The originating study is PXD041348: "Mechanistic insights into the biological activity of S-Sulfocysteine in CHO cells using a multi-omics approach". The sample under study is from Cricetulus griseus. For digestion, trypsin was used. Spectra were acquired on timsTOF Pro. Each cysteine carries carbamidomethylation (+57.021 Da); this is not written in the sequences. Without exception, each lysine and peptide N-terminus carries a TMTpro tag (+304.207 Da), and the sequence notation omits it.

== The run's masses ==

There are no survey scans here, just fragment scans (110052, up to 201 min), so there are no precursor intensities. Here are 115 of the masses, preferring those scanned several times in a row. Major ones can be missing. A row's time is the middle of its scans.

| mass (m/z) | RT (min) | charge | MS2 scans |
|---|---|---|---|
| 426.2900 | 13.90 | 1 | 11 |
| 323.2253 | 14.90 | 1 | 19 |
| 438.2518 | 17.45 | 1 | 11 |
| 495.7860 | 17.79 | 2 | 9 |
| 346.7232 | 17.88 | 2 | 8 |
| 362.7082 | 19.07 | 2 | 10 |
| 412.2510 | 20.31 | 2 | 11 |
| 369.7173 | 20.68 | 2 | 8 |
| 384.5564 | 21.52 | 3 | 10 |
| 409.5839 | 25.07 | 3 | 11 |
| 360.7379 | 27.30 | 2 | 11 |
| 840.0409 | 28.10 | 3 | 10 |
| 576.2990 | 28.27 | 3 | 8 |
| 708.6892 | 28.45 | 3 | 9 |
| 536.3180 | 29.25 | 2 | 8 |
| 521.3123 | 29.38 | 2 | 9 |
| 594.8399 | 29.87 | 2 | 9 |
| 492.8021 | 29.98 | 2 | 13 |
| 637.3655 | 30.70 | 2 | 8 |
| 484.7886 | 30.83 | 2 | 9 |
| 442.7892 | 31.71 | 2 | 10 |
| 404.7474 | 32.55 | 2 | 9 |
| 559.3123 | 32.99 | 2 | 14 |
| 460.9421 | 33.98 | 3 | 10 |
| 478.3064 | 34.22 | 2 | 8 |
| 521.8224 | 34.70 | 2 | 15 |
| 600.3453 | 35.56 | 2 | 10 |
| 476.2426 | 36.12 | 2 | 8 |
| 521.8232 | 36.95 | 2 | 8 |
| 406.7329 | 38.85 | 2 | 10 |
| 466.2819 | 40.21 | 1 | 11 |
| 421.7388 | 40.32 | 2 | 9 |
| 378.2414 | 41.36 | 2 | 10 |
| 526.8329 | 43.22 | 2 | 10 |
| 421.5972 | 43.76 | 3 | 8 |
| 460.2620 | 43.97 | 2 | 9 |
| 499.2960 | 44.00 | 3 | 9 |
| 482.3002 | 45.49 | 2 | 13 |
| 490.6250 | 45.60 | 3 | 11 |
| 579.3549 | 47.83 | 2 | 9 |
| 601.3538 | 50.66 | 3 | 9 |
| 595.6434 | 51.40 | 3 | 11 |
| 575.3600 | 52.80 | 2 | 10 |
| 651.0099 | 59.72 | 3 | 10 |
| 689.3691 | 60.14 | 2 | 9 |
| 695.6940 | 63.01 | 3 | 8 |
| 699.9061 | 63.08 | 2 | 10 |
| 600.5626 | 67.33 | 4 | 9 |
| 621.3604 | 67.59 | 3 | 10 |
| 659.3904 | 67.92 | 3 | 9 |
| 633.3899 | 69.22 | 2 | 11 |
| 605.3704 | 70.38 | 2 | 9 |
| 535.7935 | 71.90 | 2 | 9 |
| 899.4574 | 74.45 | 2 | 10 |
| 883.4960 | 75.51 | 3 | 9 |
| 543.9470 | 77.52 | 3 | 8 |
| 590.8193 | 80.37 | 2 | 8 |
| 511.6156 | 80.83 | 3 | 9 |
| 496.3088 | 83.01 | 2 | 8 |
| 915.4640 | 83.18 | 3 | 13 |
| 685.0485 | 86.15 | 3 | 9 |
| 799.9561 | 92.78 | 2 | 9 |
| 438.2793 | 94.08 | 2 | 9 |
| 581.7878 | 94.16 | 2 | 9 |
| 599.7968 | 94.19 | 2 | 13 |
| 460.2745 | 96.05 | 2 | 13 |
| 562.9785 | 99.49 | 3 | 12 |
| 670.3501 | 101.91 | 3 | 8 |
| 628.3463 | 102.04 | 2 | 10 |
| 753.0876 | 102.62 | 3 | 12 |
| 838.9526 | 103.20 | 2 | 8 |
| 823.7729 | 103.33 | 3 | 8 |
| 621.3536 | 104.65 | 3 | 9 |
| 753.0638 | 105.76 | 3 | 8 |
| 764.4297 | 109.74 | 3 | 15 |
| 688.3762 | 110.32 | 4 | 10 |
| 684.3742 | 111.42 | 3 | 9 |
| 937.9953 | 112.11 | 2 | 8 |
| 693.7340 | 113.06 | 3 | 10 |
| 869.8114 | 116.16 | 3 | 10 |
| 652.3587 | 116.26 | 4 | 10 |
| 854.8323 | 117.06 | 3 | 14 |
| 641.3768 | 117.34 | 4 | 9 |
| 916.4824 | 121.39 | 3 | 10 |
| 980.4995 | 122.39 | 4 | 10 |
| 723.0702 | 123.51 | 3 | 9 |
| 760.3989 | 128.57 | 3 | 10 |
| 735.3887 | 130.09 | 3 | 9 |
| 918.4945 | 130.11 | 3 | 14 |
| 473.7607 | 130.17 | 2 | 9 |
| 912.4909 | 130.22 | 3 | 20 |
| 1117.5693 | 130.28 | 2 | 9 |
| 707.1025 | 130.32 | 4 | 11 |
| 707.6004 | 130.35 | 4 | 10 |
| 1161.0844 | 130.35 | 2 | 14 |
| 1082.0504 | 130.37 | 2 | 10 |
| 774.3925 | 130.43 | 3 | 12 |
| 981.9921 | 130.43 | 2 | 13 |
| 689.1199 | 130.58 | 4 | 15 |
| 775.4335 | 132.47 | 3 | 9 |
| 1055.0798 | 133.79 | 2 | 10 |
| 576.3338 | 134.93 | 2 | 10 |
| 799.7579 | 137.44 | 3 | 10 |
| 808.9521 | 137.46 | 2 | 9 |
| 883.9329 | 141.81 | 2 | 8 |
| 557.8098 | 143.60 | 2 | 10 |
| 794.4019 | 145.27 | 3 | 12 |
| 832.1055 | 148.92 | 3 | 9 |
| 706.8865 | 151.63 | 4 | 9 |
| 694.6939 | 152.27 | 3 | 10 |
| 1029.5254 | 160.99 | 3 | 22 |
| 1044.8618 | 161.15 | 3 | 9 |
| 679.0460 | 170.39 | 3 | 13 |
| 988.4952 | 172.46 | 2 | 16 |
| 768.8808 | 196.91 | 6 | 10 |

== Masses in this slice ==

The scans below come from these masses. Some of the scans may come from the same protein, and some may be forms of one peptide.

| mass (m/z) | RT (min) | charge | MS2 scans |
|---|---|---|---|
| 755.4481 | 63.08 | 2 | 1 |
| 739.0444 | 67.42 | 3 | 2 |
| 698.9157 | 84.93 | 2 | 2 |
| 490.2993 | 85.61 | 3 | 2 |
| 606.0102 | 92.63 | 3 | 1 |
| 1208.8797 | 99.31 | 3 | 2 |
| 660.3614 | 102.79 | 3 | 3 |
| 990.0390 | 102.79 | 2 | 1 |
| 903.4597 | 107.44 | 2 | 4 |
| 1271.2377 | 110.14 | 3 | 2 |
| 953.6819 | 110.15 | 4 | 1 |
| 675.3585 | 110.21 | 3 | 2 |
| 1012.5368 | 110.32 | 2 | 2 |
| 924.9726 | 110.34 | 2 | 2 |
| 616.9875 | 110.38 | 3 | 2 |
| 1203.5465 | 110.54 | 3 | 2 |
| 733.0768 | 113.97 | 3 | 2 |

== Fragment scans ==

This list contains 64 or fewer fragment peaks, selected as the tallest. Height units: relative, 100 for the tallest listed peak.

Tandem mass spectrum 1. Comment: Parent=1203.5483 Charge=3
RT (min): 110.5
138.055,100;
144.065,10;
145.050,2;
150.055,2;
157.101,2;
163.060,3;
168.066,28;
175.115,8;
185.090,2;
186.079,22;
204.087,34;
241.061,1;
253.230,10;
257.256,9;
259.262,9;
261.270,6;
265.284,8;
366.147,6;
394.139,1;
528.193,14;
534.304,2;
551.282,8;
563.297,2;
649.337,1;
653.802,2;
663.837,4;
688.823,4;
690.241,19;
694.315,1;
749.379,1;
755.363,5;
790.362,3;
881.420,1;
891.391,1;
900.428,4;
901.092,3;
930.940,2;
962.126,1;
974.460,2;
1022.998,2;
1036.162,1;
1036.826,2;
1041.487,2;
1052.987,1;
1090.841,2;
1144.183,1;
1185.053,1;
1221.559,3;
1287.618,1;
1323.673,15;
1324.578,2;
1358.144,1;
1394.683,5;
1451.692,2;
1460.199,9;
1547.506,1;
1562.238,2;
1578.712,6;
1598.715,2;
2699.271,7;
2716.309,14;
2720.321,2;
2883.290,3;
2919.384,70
Ranked matches:
  MDPPCTN(HexNAc2Hex3)TTAPSTYLNNPYVR, 0.90
Labelled peaks:
ion	m/z
y4	534.304
y11	1323.673
b2 +MD	551.282
b8	1221.559
HexNAc fragment oxonium	138.055
HexNAc fragment oxonium	144.065
HexNAc-2H2O oxonium	168.066
HexNAc-H2O oxonium	186.079
HexNAc oxonium	204.087
Hex2HexNAc oxonium	528.193
Y2+++	1041.487
Y1++	1460.199
Y0	2716.309
Y1	2919.384

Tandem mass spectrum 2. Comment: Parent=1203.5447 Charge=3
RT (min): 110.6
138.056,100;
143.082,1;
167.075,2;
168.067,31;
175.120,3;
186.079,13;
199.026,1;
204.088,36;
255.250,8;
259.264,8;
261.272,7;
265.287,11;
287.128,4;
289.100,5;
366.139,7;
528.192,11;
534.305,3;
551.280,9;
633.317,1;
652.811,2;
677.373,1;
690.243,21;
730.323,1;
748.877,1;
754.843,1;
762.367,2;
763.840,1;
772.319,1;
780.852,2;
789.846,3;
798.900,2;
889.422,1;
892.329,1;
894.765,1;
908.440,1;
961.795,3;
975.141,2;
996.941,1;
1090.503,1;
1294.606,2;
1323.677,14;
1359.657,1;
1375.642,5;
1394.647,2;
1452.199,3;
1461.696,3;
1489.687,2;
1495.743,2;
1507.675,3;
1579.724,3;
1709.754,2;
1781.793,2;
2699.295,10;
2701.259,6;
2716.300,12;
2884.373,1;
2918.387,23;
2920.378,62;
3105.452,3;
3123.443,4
Ranked matches: unidentified

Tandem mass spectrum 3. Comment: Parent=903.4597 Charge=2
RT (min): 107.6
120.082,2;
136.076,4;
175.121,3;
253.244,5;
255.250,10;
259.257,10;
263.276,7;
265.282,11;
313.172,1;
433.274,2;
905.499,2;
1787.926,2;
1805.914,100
Ranked matches:
  QPDFQQYSGYLR, 0.60
Labelled peaks:
ion	m/z
y1 +R	175.121
b1 +Q	433.274
precursor	1805.914
Imm-F	120.082
Imm-Y	136.076

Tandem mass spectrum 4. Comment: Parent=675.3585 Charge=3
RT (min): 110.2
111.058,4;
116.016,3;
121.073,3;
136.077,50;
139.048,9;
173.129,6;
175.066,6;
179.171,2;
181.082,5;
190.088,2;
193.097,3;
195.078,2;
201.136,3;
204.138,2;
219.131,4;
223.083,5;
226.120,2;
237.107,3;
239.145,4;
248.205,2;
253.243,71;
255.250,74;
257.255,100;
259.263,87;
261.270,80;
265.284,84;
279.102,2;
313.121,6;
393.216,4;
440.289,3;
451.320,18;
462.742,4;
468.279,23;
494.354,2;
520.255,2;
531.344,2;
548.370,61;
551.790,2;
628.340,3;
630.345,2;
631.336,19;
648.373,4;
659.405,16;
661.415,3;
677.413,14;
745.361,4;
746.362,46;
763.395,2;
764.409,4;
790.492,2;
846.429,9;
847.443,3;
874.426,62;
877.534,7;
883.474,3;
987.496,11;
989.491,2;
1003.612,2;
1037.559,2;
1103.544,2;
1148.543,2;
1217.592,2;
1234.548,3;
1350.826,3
Ranked matches:
  YYDQICSIEPK, 0.99
Labelled peaks:
ion	m/z
y1 +K	451.320
y2 +P	548.370
y3 +E	677.413
y4 +I	790.492
y5 +S	877.534
y6 +C	1037.559
b1 +Y	468.279
b2 +Y	631.336
b3 +D	746.362
b4 +Q	874.426
b5 +I	987.496
y2-NH3	531.344
y3-H2O	659.405
a1	440.289
a4	846.429
Imm-Y	136.077

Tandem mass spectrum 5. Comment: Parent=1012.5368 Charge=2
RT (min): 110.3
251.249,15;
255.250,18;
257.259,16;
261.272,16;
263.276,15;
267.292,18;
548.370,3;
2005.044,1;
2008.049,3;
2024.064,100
Ranked matches:
  YYDQICSIEPK, 0.60
Labelled peaks:
ion	m/z
y2 +PK	548.370
precursor	2024.064

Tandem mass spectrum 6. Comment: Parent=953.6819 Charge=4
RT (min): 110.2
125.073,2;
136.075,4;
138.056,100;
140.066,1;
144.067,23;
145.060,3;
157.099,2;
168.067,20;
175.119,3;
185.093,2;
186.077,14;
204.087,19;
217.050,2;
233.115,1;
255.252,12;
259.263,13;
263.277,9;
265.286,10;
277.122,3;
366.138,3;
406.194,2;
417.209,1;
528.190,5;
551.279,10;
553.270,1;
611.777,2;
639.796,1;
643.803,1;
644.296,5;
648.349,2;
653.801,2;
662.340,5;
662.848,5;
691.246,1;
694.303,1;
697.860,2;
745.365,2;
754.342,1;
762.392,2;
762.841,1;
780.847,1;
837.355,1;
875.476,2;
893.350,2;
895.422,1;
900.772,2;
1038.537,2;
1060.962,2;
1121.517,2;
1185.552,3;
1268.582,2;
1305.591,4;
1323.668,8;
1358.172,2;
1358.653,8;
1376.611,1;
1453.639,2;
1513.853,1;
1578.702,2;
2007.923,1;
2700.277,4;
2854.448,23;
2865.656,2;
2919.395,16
Ranked matches:
  MDPPCTN(HexNAc3Hex3)TTAPSTYLNNPYVR, 0.90
Labelled peaks:
ion	m/z
y1 +R	175.119
y5	648.349
y6 +N	762.392
y7 +L	875.476
y8 +Y	1038.537
y11 +PST	1323.668
y11++	662.340
y12++ +A	697.860
b2 +MD	551.279
y6-NH3	745.365
b9-NH3	1305.591
b10-NH3	1376.611
HexNAc fragment oxonium	138.056
HexNAc fragment oxonium	144.067
HexNAc-2H2O oxonium	168.067
HexNAc-H2O oxonium	186.077
HexNAc oxonium	204.087
HexHexNAc oxonium	366.138
Hex2HexNAc oxonium	528.190
Y0++	1358.653
Y1	2919.395
internal-PS-CO	157.099
internal-PS	185.093
Imm-Y	136.075

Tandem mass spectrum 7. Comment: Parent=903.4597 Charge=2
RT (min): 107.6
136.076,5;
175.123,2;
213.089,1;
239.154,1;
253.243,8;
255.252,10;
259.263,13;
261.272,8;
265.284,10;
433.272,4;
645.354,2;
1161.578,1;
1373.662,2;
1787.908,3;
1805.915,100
Ranked matches:
  QPDFQQYSGYLR, 0.60
Labelled peaks:
ion	m/z
y9	1161.578
y11 +PD	1373.662
b1 +Q	433.272
b3 +PD	645.354
precursor	1805.915
Imm-Y	136.076

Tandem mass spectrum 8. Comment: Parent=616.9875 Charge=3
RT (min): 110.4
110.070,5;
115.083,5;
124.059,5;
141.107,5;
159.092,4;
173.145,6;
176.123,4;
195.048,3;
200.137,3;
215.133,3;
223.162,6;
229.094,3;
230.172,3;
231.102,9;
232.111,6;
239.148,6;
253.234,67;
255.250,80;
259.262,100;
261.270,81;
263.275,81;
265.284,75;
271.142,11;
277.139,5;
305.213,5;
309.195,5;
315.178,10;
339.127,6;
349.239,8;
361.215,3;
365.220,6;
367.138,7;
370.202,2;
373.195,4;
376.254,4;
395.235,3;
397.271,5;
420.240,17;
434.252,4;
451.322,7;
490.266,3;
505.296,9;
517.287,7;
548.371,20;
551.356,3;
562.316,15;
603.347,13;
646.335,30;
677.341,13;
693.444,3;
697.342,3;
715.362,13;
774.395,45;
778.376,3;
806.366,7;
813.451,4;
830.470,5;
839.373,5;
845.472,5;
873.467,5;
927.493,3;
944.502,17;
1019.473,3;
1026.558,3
Ranked matches:
  DPECVNNLLEVSR, 0.90
Labelled peaks:
ion	m/z
y3 +VSR	361.215
y4 +E	490.266
y5 +L	603.347
y7 +NL	830.470
y8 +N	944.502
y12++	715.362
b1 +D	420.240
b2 +P	517.287
b3 +E	646.335
b4 +C	806.366
b6 +VN	1019.473
y7-NH3	813.451
y8-NH3	927.493
y9-NH3	1026.558
cleaved tag	305.213

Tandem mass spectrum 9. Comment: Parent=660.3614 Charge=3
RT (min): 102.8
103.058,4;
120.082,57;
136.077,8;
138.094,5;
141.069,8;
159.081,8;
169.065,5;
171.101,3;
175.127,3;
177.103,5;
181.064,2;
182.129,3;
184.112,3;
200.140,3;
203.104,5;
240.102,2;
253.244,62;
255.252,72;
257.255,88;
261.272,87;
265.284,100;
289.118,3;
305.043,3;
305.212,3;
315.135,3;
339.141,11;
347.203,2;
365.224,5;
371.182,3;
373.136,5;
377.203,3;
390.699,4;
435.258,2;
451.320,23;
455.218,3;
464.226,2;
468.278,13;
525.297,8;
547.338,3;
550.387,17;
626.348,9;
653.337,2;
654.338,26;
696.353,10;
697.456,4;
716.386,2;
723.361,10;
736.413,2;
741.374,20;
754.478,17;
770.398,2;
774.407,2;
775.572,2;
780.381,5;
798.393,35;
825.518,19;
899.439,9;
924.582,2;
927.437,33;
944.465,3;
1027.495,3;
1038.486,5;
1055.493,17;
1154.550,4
Ranked matches:
  YGESGEQVAGFVK, 0.99
Labelled peaks:
ion	m/z
y1 +K	451.320
y2 +V	550.387
y3 +F	697.456
y4 +G	754.478
y5 +A	825.518
y6 +V	924.582
b1 +Y	468.278
b2 +G	525.297
b3 +E	654.338
b4 +S	741.374
b5 +G	798.393
b6 +E	927.437
b7 +Q	1055.493
b8 +V	1154.550
b4-H2O	723.361
b5-H2O	780.381
a3	626.348
a5	770.398
a6	899.439
a7	1027.495
Imm-F	120.082
Imm-Y	136.077
cleaved tag	305.212

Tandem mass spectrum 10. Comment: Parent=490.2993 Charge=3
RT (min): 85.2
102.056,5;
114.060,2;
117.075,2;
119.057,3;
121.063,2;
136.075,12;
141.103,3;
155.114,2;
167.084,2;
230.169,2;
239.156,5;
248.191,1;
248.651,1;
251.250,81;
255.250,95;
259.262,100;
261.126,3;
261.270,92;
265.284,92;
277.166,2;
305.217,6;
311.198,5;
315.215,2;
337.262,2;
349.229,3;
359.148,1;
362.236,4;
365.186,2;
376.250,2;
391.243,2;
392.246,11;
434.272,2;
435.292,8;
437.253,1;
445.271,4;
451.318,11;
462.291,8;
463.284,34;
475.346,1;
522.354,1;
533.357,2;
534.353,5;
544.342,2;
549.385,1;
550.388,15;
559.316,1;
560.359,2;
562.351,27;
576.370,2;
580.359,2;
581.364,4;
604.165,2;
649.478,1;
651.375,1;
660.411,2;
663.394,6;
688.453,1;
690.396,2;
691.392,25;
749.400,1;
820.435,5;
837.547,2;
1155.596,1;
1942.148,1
Ranked matches:
  SAVEEVVK, 0.99
Labelled peaks:
ion	m/z
y1 +K	451.318
y2 +V	550.388
b1 +S	392.246
b2 +A	463.284
b3 +V	562.351
b4 +E	691.392
b5 +E	820.435
y2-NH3	533.357
b2-H2O	445.271
b3-H2O	544.342
a2	435.292
a3	534.353
a4	663.394
Imm-E	102.056

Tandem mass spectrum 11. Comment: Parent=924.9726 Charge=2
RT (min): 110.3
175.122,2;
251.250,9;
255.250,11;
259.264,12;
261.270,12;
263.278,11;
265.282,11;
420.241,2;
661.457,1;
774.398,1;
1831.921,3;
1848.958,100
Ranked matches:
  DPECVNNLLEVSR, 0.60
Labelled peaks:
ion	m/z
y1 +R	175.122
b1 +D	420.241

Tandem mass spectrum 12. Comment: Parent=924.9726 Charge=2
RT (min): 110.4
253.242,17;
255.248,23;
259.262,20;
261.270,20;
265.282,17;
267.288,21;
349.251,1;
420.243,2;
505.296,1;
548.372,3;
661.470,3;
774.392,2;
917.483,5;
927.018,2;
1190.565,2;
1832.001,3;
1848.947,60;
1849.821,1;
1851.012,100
Ranked matches:
  DPECVNNLLEVSR, 0.60
Labelled peaks:
ion	m/z
b1 +D	420.243
precursor	1848.947

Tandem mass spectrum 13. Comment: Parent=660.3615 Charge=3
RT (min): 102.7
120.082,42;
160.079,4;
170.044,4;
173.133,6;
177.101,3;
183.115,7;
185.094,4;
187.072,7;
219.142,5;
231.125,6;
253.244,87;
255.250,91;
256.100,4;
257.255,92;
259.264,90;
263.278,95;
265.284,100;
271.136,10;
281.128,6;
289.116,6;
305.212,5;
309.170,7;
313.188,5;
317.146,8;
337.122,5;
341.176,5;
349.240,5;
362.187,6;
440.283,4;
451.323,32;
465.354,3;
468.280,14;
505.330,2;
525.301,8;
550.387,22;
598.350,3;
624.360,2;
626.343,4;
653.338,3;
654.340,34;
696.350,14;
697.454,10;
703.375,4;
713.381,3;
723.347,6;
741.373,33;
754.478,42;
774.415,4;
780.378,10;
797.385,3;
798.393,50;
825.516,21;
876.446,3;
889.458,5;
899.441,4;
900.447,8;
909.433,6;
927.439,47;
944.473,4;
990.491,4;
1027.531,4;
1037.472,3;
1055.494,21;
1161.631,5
The same precursor as scan 9 and at about the same time. Recurring here: scan 9's b5, b6, b7, y1, y2, y3, y4 and y5.
Ranked matches:
  YGESGEQVAGFVK, 0.99
Labelled peaks:
ion	m/z
y1 +K	451.323
y2 +V	550.387
y3 +F	697.454
y4 +G	754.478
y5 +A	825.516
b1 +Y	468.280
b2 +G	525.301
b3 +E	654.340
b4 +S	741.373
b5 +G	798.393
b6 +E	927.439
b7 +Q	1055.494
b5-H2O	780.378
b6-H2O	909.433
b7-H2O	1037.472
a1	440.283
a3	626.343
a4	713.381
a6	899.441
Imm-F	120.082
cleaved tag	305.212

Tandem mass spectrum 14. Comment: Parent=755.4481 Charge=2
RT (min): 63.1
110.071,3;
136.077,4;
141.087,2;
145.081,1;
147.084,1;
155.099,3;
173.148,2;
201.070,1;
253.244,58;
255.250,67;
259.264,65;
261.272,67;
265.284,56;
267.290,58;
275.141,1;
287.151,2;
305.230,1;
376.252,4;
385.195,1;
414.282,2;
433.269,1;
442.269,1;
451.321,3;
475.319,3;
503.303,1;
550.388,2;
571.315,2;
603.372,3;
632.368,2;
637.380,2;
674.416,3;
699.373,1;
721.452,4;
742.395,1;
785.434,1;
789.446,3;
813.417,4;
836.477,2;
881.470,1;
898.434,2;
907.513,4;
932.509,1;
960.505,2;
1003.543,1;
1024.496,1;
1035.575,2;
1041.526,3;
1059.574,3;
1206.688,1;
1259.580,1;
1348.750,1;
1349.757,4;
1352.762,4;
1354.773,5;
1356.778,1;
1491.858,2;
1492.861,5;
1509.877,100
Ranked matches:
  AVQADGNVK, 0.90
Labelled peaks:
ion	m/z
y1 +K	451.321
y2 +V	550.388
y4 +GN	721.452
y5 +D	836.477
y6 +A	907.513
y7 +Q	1035.575
b1 +A	376.252
b2 +V	475.319
b3 +Q	603.372
b4 +A	674.416
b5 +D	789.446
b7 +GN	960.505
b8 +V	1059.574
a7	932.509
precursor	1509.877

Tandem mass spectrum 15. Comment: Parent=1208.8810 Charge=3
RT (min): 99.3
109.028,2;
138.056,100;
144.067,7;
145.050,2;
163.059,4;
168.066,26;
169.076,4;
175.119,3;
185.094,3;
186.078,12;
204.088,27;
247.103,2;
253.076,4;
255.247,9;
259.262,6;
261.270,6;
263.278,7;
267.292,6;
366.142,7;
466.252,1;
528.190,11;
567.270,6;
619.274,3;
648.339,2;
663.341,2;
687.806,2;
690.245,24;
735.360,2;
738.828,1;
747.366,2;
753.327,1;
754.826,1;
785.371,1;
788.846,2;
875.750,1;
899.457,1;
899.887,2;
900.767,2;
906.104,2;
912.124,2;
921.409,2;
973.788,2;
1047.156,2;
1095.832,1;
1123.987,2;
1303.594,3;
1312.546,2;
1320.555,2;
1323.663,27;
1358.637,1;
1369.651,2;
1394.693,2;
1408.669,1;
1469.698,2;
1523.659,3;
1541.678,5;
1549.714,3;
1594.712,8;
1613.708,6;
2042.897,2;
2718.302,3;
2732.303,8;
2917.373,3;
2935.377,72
Ranked matches:
  M(ox)DPPCTN(HexNAc2Hex3)TTAPSTYLNNPYVR, 0.90
Labelled peaks:
ion	m/z
y1 +R	175.119
y5	648.339
y11	1323.663
y12 +A	1394.693
b2 +M(ox)D	567.270
b5 +PPC	921.409
HexNAc fragment oxonium	138.056
HexNAc fragment oxonium	144.067
HexNAc-2H2O oxonium	168.066
HexNAc-H2O oxonium	186.078
HexNAc oxonium	204.088
HexHexNAc oxonium	366.142
Hex2HexNAc oxonium	528.190
Y0	2732.303
Y1	2935.377

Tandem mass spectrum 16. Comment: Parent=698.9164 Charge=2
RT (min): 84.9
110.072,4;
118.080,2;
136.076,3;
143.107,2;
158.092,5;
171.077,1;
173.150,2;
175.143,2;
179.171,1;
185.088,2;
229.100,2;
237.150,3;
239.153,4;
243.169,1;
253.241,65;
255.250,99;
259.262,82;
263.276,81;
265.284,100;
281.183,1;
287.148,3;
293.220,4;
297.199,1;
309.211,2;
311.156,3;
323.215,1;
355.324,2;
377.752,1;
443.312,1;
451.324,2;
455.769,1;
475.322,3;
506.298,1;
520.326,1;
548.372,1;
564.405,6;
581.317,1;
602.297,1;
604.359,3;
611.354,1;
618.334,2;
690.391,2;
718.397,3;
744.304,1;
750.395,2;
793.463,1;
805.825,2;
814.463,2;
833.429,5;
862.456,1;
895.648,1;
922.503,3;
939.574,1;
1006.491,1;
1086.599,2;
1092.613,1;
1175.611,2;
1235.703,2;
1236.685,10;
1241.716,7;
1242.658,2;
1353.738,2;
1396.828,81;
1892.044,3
Ranked matches:
  GLENDLK, 0.50
Labelled peaks:
ion	m/z
y1 +K	451.324
y2 +L	564.405
y4 +ND	793.463
y5 +E	922.503
b2 +GL	475.322
b3 +E	604.359
b4 +N	718.397
b5 +D	833.429
precursor	1396.828

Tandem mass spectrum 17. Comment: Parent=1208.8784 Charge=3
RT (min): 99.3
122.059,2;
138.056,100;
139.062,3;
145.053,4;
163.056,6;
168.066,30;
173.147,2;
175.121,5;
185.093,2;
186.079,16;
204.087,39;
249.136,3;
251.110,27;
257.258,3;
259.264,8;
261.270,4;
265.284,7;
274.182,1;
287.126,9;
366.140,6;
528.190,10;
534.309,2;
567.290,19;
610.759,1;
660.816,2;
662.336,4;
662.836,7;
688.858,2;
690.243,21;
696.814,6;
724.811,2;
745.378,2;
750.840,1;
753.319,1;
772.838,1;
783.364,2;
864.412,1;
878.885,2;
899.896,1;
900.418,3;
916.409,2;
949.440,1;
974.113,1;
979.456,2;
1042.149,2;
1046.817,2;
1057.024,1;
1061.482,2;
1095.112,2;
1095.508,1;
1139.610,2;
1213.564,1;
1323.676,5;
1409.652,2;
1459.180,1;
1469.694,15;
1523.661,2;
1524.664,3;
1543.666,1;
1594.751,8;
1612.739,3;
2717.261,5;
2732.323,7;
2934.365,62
Ranked matches:
  M(ox)DPPCTN(HexNAc2Hex3)TTAPSTYLNNPYVR, 0.90
Labelled peaks:
ion	m/z
y1 +R	175.121
y2 +V	274.182
y4 +PY	534.309
y11	1323.676
y11++	662.336
b10	1409.652
y12-H2O++	688.858
HexNAc fragment oxonium	138.056
HexNAc-2H2O oxonium	168.066
HexNAc-H2O oxonium	186.079
HexNAc oxonium	204.087
HexHexNAc oxonium	366.140
Hex2HexNAc oxonium	528.190
Y2+++	1046.817
Y0	2732.323
internal-PS	185.093

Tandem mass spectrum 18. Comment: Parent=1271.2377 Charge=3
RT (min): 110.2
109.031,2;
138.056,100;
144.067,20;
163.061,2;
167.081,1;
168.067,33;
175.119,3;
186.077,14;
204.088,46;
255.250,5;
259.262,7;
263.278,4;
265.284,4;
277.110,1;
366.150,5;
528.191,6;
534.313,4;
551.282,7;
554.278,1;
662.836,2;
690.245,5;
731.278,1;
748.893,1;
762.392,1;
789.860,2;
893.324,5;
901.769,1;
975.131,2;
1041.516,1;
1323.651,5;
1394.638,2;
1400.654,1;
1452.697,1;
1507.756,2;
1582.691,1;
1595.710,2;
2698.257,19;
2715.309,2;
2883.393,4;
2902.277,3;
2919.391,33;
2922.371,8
Ranked matches: unassigned

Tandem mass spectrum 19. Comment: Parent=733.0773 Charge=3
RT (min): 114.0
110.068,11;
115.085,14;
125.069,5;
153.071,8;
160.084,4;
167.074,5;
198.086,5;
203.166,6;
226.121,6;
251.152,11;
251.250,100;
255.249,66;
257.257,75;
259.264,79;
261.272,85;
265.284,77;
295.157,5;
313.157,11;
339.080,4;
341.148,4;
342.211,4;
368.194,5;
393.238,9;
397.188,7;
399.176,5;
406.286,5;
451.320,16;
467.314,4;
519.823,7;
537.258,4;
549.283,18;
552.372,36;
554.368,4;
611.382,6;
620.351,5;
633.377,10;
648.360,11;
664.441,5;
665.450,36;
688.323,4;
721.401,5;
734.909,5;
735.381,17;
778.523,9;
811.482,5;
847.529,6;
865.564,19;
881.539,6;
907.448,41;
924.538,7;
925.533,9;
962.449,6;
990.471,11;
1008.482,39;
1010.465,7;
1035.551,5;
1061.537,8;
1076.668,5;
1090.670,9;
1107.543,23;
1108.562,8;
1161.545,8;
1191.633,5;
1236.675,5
Ranked matches:
  EDVSGDTVPQSILTK, 0.99
Labelled peaks:
ion	m/z
y1 +K	451.320
y2 +T	552.372
y3 +L	665.450
y4 +I	778.523
y5 +S	865.564
y7 +PQ	1090.670
b2 +ED	549.283
b3 +V	648.360
b4 +S	735.381
b6 +GD	907.448
b7 +T	1008.482
b8 +V	1107.543
b7-H2O	990.471
a3	620.351

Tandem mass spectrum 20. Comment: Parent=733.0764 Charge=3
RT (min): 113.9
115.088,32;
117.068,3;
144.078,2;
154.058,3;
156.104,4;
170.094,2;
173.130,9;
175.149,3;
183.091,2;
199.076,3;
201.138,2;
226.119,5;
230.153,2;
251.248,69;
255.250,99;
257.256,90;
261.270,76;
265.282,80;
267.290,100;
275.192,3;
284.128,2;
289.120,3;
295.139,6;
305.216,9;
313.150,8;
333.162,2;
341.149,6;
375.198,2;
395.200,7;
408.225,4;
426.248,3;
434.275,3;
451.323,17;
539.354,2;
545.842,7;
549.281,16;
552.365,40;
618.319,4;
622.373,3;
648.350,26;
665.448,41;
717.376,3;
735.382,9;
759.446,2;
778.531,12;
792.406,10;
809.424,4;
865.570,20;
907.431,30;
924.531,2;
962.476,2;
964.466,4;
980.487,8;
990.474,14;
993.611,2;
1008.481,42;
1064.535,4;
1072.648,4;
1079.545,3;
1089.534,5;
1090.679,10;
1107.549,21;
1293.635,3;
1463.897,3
Same precursor as scan 19 and at about the same time. Recurring here: scan 19's b7, b8, y1, y2, y3, y4, y5 and y7.
Ranked matches:
  EDVSGDTVPQSILTK, 0.99
Labelled peaks:
ion	m/z
y1 +K	451.323
y2 +T	552.365
y3 +L	665.448
y4 +I	778.531
y5 +S	865.570
y6 +Q	993.611
y7 +P	1090.679
y7++	545.842
b2 +ED	549.281
b3 +V	648.350
b4 +S	735.382
b5 +G	792.406
b6 +D	907.431
b7 +T	1008.481
b8 +V	1107.549
b4-H2O	717.376
b7-H2O	990.474
b8-H2O	1089.534
a7	980.487
a8	1079.545
internal-PQS-H2O	295.139
internal-PQS	313.150
cleaved tag	305.216

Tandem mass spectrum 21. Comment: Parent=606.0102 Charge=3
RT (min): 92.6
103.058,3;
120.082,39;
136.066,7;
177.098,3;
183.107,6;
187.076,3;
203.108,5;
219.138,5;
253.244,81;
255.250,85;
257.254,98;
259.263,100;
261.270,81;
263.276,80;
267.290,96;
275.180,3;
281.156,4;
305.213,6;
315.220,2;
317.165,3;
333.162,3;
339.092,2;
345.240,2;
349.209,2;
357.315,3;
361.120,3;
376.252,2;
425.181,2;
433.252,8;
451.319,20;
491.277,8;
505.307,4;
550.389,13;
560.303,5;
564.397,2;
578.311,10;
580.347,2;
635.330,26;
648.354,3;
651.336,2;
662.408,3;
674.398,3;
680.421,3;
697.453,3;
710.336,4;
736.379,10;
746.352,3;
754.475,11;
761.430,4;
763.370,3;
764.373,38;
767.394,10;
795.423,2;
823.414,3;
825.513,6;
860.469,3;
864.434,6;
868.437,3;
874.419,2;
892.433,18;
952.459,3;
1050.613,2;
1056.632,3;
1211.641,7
Relative to scan 9, this peptide measures about 163.05 Da lighter. Shared peaks include that scan's y1, y2, y3, y4 and y5. Moved by the same mass: that scan's b3 to 491.277 (b2 here), b4 to 578.311 (b3 here), b5 to 635.330 (b4 here), b6 to 764.373 (b5 here), b7 to 892.433 (b6 here).
Ranked matches:
  GESGEQVAGFVK, 0.99
Labelled peaks:
ion	m/z
y1 +K	451.319
y2 +V	550.389
y3 +F	697.453
y4 +G	754.475
y5 +A	825.513
b2 +GE	491.277
b3 +S	578.311
b4 +G	635.330
b5 +E	764.373
b6 +Q	892.433
b3-H2O	560.303
b6-H2O	874.419
a5	736.379
a6	864.434
Imm-F	120.082
cleaved tag	305.213

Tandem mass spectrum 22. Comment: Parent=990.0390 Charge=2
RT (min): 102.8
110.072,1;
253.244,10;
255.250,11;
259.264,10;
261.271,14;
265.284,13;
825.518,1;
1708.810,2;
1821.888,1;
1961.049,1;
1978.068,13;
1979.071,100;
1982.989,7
Ranked matches:
  YGESGEQVAGFVK, 0.60
Labelled peaks:
ion	m/z
y5	825.518
precursor	1979.071

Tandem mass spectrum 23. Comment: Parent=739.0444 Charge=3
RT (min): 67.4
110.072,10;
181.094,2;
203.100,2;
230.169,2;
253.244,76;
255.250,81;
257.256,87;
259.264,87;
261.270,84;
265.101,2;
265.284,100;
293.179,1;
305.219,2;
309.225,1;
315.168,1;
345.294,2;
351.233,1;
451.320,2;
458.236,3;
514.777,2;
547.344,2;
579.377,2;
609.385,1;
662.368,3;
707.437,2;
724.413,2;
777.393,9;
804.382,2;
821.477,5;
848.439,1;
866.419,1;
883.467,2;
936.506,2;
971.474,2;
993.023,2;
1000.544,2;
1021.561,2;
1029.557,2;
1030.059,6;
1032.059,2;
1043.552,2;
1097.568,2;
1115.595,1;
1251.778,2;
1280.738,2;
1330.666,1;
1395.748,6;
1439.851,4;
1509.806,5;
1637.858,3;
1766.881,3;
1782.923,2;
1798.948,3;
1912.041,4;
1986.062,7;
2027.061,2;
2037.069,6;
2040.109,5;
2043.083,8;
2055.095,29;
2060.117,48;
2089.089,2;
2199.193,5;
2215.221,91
Ranked matches:
  LAHECLSQSCDSAK picked at isotope +1, 0.90
Labelled peaks:
ion	m/z
y1 +K	451.320
y3 +SA	609.385
y4 +D	724.413
y6 +SC	971.474
b5++	458.236
b6++ +L	514.777
b9 +SQS	1330.666
b7-H2O	1097.568
Imm-H	110.072

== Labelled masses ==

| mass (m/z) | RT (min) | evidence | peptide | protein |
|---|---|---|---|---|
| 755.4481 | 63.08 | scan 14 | AVQADGNVK | Pdcd6ip |
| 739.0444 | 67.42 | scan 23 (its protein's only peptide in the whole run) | LAHECLSQSCDSAK picked at isotope +1 | Med29 (rests on one peptide) |
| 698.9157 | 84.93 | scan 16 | GLENDLK (uncertain) | Pdcd6ip, if the peptide is right |
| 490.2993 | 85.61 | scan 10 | SAVEEVVK | Rnf20 |
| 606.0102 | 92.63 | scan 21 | GESGEQVAGFVK | Ctsa |
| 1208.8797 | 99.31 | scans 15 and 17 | M(ox)DPPCTN(HexNAc2Hex3)TTAPSTYLNNPYVR | Ctsa |
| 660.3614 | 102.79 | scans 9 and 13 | YGESGEQVAGFVK | Ctsa |
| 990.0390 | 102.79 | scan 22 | YGESGEQVAGFVK (uncertain) | Ctsa, if the peptide is right |
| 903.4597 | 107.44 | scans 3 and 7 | QPDFQQYSGYLR (uncertain) | Ctsa, if the peptide is right |
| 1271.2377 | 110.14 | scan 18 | unknown | - |
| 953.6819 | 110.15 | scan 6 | MDPPCTN(HexNAc3Hex3)TTAPSTYLNNPYVR | Ctsa |
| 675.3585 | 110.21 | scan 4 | YYDQICSIEPK | Pdcd6ip |
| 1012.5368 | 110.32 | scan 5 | YYDQICSIEPK (uncertain) | Pdcd6ip, if the peptide is right |
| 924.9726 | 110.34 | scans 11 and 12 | DPECVNNLLEVSR (uncertain) | Ctsa, if the peptide is right |
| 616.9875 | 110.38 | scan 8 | DPECVNNLLEVSR | Ctsa |
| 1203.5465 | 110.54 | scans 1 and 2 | MDPPCTN(HexNAc2Hex3)TTAPSTYLNNPYVR | Ctsa |
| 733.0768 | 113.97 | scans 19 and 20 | EDVSGDTVPQSILTK | Pdcd6ip |

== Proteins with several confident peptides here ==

- Scans 1, 6, 8, 9, 13, 15, 17 and 21: 4 peptides of Carboxypeptidase (Ctsa, A0A8C2MCT4). These scans cover residues 266-278, 340-360 and 443-455 of its 493 residues. Scans 3, 7, 11, 12 and 22 may belong here too.
- Scans 4, 14, 19 and 20: 3 peptides of Programmed cell death 6-interacting protein (Pdcd6ip, A0A9J7FXQ8). These scans cover residues 71-81, 411-425 and 507-515 of its 872 residues. Scans 5 and 16 may belong here too.